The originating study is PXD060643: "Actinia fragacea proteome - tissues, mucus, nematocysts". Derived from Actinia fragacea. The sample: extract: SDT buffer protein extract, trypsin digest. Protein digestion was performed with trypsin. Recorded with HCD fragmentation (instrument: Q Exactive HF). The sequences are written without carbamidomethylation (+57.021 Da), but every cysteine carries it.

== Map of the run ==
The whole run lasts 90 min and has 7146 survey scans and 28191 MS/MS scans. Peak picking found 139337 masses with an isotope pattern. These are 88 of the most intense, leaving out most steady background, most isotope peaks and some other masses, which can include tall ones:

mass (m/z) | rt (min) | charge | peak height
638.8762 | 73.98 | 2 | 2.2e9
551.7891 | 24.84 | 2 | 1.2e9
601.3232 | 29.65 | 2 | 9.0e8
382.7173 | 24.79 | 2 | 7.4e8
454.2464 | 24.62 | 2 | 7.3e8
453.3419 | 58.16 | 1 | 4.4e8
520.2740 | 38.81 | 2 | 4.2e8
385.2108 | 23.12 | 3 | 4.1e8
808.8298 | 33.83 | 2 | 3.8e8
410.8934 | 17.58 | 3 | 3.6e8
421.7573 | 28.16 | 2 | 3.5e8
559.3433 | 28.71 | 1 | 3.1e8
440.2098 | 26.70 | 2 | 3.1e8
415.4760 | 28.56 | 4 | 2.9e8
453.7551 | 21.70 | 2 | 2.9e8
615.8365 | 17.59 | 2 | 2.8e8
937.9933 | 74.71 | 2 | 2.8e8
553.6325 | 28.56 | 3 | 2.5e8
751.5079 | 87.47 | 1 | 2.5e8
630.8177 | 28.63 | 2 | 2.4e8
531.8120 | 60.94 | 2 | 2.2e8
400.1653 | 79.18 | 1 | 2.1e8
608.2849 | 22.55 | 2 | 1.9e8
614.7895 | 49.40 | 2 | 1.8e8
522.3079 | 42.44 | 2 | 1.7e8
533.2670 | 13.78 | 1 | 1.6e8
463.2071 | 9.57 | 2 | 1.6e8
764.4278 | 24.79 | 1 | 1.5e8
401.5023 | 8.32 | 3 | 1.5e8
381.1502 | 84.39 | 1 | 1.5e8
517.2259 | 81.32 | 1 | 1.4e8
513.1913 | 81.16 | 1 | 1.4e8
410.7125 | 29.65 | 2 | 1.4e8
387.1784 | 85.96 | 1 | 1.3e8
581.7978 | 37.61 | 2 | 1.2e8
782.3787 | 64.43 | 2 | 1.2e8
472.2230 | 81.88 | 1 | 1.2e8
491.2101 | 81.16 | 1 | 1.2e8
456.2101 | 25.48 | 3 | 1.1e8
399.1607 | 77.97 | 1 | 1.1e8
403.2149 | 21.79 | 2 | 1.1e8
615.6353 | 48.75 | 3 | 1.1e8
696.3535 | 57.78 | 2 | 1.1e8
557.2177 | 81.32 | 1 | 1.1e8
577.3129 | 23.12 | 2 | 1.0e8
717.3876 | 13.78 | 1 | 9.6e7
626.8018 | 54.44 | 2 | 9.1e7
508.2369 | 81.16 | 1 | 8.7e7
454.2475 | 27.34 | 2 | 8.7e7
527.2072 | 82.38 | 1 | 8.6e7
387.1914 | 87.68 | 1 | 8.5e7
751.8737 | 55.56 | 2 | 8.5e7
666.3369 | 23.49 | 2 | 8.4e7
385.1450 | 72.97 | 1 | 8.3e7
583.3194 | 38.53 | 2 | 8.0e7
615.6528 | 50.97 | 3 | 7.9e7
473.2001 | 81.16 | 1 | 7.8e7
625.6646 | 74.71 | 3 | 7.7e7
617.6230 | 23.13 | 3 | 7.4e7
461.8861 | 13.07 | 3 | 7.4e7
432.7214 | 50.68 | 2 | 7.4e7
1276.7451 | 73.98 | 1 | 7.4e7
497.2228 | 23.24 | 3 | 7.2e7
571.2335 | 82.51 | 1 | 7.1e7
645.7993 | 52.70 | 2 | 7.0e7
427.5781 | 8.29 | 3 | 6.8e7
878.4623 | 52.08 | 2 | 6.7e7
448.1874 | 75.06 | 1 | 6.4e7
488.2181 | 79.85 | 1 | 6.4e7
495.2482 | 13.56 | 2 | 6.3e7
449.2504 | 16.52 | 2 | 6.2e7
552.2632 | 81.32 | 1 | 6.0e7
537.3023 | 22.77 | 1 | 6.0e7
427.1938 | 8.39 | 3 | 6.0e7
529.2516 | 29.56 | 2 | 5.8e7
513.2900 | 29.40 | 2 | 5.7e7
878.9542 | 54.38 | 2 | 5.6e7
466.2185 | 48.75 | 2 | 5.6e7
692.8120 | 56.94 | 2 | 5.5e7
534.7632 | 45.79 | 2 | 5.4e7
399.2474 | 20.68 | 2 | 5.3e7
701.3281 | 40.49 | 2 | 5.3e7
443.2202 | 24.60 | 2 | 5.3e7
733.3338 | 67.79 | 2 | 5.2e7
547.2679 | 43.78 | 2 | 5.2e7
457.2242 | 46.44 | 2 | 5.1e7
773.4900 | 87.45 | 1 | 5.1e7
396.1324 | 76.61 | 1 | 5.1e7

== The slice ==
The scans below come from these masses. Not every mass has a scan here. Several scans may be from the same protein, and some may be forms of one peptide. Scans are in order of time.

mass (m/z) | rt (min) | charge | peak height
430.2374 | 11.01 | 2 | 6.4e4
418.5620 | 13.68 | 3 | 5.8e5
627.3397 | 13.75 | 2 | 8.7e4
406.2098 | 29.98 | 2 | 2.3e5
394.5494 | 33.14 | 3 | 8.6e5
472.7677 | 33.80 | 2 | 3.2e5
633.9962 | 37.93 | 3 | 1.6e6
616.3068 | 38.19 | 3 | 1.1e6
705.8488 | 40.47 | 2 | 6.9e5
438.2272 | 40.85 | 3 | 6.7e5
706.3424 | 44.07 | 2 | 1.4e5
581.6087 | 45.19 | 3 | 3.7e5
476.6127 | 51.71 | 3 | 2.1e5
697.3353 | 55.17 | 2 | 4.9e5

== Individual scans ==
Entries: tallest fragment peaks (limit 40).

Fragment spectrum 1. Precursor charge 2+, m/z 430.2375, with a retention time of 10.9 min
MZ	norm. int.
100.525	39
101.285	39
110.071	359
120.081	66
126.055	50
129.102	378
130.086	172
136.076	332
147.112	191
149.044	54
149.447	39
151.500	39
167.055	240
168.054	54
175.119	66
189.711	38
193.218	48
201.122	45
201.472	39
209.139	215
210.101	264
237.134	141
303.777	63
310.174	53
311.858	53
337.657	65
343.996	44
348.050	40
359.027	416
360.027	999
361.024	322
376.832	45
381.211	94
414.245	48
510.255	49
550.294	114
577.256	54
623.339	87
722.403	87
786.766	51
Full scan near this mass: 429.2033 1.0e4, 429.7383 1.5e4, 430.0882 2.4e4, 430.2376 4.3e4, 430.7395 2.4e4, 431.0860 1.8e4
Suggested sequence: HVIEAYK
Probability: 99%
Protein: Cytosolic non-specific dipeptidase-like isoform X1 (LOC116307316, A0A6P8J1E9, Actinia tenebrosa)
Fragment annotation: 110.071 [imm. H]; 129.102 [y1-H2O]; 130.086 [y1-NH3]; 136.076 [imm. Y]; 147.112 [y1]; 209.139 [a2]; 237.134 [b2]; 310.174 [y2]; 381.211 [y3]; 510.255 [y4]; 550.294 [b5]; 623.339 [y5]; 722.403 [y6]

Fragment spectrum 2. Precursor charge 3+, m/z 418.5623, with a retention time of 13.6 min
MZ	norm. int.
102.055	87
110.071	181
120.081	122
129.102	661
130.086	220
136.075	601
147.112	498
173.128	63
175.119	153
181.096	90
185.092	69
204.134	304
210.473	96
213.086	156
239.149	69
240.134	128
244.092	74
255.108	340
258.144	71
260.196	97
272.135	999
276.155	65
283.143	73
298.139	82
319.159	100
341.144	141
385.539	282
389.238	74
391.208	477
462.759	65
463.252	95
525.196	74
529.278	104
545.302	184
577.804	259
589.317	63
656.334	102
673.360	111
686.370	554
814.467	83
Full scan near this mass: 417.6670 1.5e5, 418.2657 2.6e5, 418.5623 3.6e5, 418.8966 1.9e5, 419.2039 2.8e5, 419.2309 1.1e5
Suggested sequence: VPDQKPAEIEK
Probability: 99%
Protein: Cytosolic non-specific dipeptidase-like isoform X1 (LOC116307316, A0A6P8J1E9, Actinia tenebrosa)
Fragment annotation: 102.055 [imm. E]; 129.102 [y1-H2O]; 130.086 [y1-NH3]; 147.112 [y1]; 258.144 [y2-H2O]; 276.155 [y2]; 298.139 [PAE internal]; 341.144 [PDQ internal]; 385.539 [y10+++]; 389.238 [y3]; 462.759 [y8-H2O++]; 463.252 [y8-NH3++]; 529.278 [y9++]; 577.804 [y10++]; 589.317 [y5]; 686.370 [y6]; 814.467 [y7]

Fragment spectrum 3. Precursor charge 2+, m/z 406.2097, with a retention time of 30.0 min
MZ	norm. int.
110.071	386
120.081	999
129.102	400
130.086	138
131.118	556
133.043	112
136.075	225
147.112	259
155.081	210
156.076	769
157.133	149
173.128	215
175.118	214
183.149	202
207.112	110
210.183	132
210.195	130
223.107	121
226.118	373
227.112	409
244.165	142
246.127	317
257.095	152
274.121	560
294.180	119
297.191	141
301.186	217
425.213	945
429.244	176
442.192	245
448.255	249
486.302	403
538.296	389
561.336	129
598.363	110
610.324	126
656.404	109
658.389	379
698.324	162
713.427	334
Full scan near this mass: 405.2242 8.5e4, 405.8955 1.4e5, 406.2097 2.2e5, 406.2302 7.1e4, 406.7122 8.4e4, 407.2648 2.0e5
Suggested sequence: LCLPTAH
Probability: 98%
Protein: UPF0577 protein KIAA1324-like (LOC116295656, A0A6P8HVN7, Actinia tenebrosa)
Fragment annotation: 110.071 [imm. H]; 133.043 [imm. C(cam)]; 156.076 [y1]; 227.112 [y2]; 246.127 [a2]; 274.121 [b2]; 425.213 [y4]; 538.296 [y5]; 698.324 [y6]

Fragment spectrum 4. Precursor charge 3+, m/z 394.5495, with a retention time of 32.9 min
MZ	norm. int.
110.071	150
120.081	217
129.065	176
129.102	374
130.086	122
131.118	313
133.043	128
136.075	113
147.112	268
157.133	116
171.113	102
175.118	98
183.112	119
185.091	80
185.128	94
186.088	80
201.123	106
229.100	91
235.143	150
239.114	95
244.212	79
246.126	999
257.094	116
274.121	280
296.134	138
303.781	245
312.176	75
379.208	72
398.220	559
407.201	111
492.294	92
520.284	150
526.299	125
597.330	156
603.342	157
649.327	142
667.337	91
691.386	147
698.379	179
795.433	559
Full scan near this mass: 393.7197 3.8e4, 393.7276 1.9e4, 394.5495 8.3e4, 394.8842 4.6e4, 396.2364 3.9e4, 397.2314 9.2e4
Relative to scan 3, the neutral mass is about 370.22 Da heavier. Shared peaks include that scan's b2. Moved by the same mass: scan 3's y1 to 526.299 (y4 here), y2 to 597.330 (y5 here), y4 to 795.433 (y7 here).
Suggested sequence: LCLPTAHLEK
Probability: 99%
Protein: UPF0577 protein KIAA1324-like (LOC116295656, A0A6P8HVN7, Actinia tenebrosa)
Fragment annotation: 110.071 [imm. H]; 129.102 [y1-H2O]; 130.086 [y1-NH3]; 133.043 [imm. C(cam)]; 147.112 [y1]; 246.126 [a2]; 274.121 [b2]; 398.220 [y7++]; 407.201 [PTAH internal]; 520.284 [PTAHL internal]; 526.299 [y4]; 597.330 [y5]; 649.327 [PTAHLE internal]; 698.379 [y6]; 795.433 [y7]

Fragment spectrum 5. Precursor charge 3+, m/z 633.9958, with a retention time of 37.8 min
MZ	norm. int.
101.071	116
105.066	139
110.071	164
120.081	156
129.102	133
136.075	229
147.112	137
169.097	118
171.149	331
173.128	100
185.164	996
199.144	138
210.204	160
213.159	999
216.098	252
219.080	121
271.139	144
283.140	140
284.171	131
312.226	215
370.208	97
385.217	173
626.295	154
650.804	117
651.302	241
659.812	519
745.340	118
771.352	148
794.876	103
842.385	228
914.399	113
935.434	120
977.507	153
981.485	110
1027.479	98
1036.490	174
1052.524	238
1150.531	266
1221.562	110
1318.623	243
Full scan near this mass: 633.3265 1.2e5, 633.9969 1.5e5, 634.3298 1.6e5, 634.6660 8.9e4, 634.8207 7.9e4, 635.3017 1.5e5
Suggested sequence: VLVVGNPANTNCYITHK
Probability: 99%
Protein: Malate dehydrogenase (LOC116288374, A0A6P8HEL0, Actinia tenebrosa)
Fragment annotation: 110.071 [imm. H]; 129.102 [y1-H2O]; 136.075 [imm. Y]; 147.112 [y1]; 169.097 [PA internal]; 171.149 [VV-CO internal]; 185.164 [a2]; 199.144 [VV internal]; 213.159 [b2]; 216.098 [NT internal]; 271.139 [VGN internal]; 283.140 [NPA internal]; 284.171 [y2]; 312.226 [b3]; 370.208 [VVGN internal]; 385.217 [y3]; 650.804 [y11-H2O++]; 651.302 [y11-NH3++]; 659.812 [y11++]; 745.340 [y13++]; 794.876 [y14++]; 935.434 [y7]; 1036.490 [y8]; 1150.531 [y9]; 1221.562 [y10]; 1318.623 [y11]

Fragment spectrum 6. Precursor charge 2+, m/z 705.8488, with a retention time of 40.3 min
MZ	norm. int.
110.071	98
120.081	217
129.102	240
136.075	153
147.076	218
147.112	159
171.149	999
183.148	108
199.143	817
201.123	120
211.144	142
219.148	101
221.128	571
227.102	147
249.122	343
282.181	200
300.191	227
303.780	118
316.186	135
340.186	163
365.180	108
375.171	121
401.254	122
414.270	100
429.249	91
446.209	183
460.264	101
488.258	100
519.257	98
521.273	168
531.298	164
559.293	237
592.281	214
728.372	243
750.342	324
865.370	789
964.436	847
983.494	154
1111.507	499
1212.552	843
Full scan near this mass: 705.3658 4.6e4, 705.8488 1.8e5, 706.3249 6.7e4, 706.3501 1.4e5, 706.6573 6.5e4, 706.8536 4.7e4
Suggested sequence: VVTFVDNDCTLK
Probability: 99%
Protein: UPF0577 protein KIAA1324-like (LOC116295656, A0A6P8HVN7, Actinia tenebrosa)
Fragment annotation: 120.081 [imm. F]; 129.102 [y1-H2O]; 147.112 [y1]; 171.149 [a2]; 199.143 [b2]; 201.123 [VT internal]; 221.128 [TF-CO internal]; 249.122 [TF internal]; 282.181 [b3-H2O]; 300.191 [b3]; 375.171 [CTL internal]; 429.249 [b4-H2O]; 521.273 [y4]; 750.342 [y6]; 865.370 [y7]; 964.436 [y8]; 1111.507 [y9]; 1212.552 [y10]

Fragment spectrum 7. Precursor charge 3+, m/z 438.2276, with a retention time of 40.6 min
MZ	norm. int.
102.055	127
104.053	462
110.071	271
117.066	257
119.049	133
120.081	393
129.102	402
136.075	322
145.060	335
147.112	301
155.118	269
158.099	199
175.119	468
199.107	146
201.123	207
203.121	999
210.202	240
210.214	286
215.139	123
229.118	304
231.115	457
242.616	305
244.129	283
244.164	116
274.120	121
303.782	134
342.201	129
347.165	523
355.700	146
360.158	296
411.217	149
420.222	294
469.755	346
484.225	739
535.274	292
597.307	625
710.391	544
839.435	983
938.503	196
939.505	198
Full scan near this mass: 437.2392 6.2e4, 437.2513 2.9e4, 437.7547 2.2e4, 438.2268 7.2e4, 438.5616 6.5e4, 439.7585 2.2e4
Suggested sequence: SGVMVELLHGDR
Probability: 99%
Protein: UPF0577 protein KIAA1324-like (LOC116295656, A0A6P8HVN7, Actinia tenebrosa)
Fragment annotation: 102.055 [imm. E]; 104.053 [imm. M]; 110.071 [imm. H]; 117.066 [a2]; 145.060 [b2]; 175.119 [y1]; 201.123 [VE-CO internal]; 203.121 [VM-CO internal]; 229.118 [VE internal]; 231.115 [VM internal]; 242.616 [y4++]; 244.129 [b3]; 342.201 [VEL internal]; 347.165 [y3]; 355.700 [y6++]; 360.158 [MVE internal]; 411.217 [y7-H2O++]; 420.222 [y7++]; 469.755 [y8++]; 484.225 [y4]; 535.274 [y9++]; 597.307 [y5]; 710.391 [y6]; 839.435 [y7]; 938.503 [y8]; 939.505 [y8 iso1]

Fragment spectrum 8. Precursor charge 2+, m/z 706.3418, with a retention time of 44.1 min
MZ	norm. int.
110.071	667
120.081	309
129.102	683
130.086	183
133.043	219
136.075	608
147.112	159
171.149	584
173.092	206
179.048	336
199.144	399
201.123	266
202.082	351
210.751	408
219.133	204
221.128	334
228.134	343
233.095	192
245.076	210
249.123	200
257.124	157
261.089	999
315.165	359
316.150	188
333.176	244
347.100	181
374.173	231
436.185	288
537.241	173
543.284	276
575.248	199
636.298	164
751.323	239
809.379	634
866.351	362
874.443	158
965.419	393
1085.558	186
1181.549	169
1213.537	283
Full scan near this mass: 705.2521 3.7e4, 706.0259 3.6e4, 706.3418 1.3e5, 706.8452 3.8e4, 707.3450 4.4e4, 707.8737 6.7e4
Compared with scan 6, this peptide measures about 0.99 Da heavier. The peaks in common include scan 6's b2 and y1. Moved by the same mass: scan 6's y6 to 751.323, y7 to 866.351, y8 to 965.419, y10 to 1213.537.
Suggested sequence: VVTFVDN(+0.98)DCTLK
Probability: 99%
Protein: UPF0577 protein KIAA1324-like (LOC116295656, A0A6P8HVN7, Actinia tenebrosa)
Fragment annotation: 120.081 [imm. F]; 129.102 [y1-H2O]; 130.086 [y1-NH3]; 133.043 [imm. C(cam)]; 147.112 [y1]; 171.149 [a2]; 199.144 [b2]; 636.298 [y5]; 751.323 [y6]; 866.351 [y7]; 965.419 [y8]; 1213.537 [y10]

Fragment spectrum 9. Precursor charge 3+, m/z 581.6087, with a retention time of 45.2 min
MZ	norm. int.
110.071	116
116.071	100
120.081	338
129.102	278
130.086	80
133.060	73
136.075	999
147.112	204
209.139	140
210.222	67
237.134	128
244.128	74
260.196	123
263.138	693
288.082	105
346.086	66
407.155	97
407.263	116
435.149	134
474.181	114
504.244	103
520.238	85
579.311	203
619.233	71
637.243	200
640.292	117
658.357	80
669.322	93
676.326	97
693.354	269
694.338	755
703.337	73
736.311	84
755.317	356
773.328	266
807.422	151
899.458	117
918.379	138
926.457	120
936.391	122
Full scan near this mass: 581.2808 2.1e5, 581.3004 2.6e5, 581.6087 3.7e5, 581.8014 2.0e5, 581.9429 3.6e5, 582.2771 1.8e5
Suggested sequence: EAVKDDDYLN(+0.98)GDFIK
Probability: 98%
Protein: Malate dehydrogenase (LOC116288374, A0A6P8HEL0, Actinia tenebrosa)
Fragment annotation: 120.081 [imm. F]; 129.102 [y1-H2O]; 130.086 [y1-NH3]; 136.075 [imm. Y]; 147.112 [y1]; 244.128 [KD internal]; 260.196 [y2]; 263.138 [b5-H2O++]; 288.082 [N(+0.98)GD internal]; 346.086 [DDD internal]; 407.263 [y3]; 435.149 [N(+0.98)GDF internal]; 474.181 [KDDD internal]; 579.311 [y5]; 640.292 [b6-H2O]; 676.326 [y6-H2O]; 694.338 [y6]; 755.317 [b7-H2O]; 773.328 [b7]; 807.422 [y7]; 918.379 [b8-H2O]; 936.391 [b8]

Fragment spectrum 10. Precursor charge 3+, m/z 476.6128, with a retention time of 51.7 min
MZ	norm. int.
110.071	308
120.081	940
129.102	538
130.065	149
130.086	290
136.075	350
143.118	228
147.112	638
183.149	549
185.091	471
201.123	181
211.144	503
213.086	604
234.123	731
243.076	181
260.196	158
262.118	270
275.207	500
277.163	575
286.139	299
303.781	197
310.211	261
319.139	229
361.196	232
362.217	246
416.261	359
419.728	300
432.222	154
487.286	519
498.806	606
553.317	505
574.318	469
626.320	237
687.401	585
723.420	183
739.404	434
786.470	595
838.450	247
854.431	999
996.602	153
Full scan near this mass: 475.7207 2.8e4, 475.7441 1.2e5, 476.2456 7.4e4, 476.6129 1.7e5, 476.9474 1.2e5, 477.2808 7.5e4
Suggested sequence: NFGIPIVISPDKK
Probability: 99%
Protein: Prolyl endopeptidase FAP-like isoform X1 (LOC116288625, A0A6P8HFE3, Actinia tenebrosa)
Fragment annotation: 120.081 [imm. F]; 129.102 [y1-H2O]; 130.086 [y1-NH3]; 147.112 [y1]; 183.149 [IP-CO internal]; 185.091 [SP internal]; 201.123 [IS internal]; 211.144 [IP internal]; 213.086 [PD internal]; 234.123 [a2]; 262.118 [b2]; 275.207 [y2]; 310.211 [PIV internal]; 319.139 [b3]; 432.222 [b4]; 487.286 [y4]; 498.806 [y9++]; 574.318 [y5]; 687.401 [y6]; 723.420 [b7-H2O]; 786.470 [y7]; 996.602 [y9]

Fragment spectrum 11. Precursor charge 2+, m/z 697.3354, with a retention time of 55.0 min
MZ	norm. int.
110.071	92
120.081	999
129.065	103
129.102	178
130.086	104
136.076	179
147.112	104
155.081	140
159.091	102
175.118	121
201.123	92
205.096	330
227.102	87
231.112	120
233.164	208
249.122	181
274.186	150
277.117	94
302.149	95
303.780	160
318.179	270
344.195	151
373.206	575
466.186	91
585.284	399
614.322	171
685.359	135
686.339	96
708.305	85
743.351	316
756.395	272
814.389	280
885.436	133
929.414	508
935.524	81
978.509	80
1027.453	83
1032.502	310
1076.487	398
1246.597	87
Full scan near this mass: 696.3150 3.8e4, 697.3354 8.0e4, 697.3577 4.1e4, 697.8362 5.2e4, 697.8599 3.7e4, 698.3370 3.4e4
Suggested sequence: FGLFDAGTPDPEK
Probability: 99%
Protein: Uncharacterized protein LOC116297541 (LOC116297541, A0A6P8I287, Actinia tenebrosa)
Fragment annotation: 120.081 [imm. F]; 129.065 [AG internal]; 129.102 [y1-H2O]; 130.086 [y1-NH3]; 147.112 [y1]; 205.096 [b2]; 227.102 [PE internal]; 318.179 [b3]; 373.206 [y3]; 585.284 [y5]; 743.351 [y7]; 814.389 [y8]; 929.414 [y9]; 1076.487 [y10]; 1246.597 [y12]

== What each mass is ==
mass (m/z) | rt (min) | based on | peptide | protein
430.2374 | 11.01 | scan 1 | HVIEAYK | Cytosolic non-specific dipeptidase-like isoform X1 (A0A6P8J1E9)
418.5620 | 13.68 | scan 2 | VPDQKPAEIEK | Cytosolic non-specific dipeptidase-like isoform X1 (A0A6P8J1E9)
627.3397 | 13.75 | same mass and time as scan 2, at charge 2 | VPDQKPAEIEK | Cytosolic non-specific dipeptidase-like isoform X1 (A0A6P8J1E9)
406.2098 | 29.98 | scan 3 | LCLPTAH | UPF0577 protein KIAA1324-like (A0A6P8HVN7)
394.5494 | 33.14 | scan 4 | LCLPTAHLEK | UPF0577 protein KIAA1324-like (A0A6P8HVN7)
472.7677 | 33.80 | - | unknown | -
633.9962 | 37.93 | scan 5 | VLVVGNPANTNCYITHK | Malate dehydrogenase (A0A6P8HEL0)
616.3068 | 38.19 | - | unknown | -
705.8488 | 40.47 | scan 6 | VVTFVDNDCTLK | UPF0577 protein KIAA1324-like (A0A6P8HVN7)
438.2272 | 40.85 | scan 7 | SGVMVELLHGDR | UPF0577 protein KIAA1324-like (A0A6P8HVN7)
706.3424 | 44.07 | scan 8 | VVTFVDN(+0.98)DCTLK | UPF0577 protein KIAA1324-like (A0A6P8HVN7)
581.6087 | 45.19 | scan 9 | EAVKDDDYLN(+0.98)GDFIK | Malate dehydrogenase (A0A6P8HEL0)
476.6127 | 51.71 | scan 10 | NFGIPIVISPDKK | Prolyl endopeptidase FAP-like isoform X1 (A0A6P8HFE3)
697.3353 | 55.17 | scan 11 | FGLFDAGTPDPEK | Uncharacterized protein LOC116297541 (A0A6P8I287)

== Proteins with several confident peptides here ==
- Scans 1 and 2: 2 peptides of Cytosolic non-specific dipeptidase-like isoform X1 (LOC116307316, A0A6P8J1E9, Actinia tenebrosa). These scans cover residues 144-150 and 347-357 of its 475 residues.
- Scans 3, 4, 6, 7 and 8: 4 peptides of UPF0577 protein KIAA1324-like (LOC116295656, A0A6P8HVN7, Actinia tenebrosa). These scans cover residues 45-56, 359-368 and 799-810 of its 994 residues.
- Scans 5 and 9: 2 peptides of Malate dehydrogenase (LOC116288374, A0A6P8HEL0, Actinia tenebrosa). These scans cover residues 126-142 and 211-225 of its 333 residues.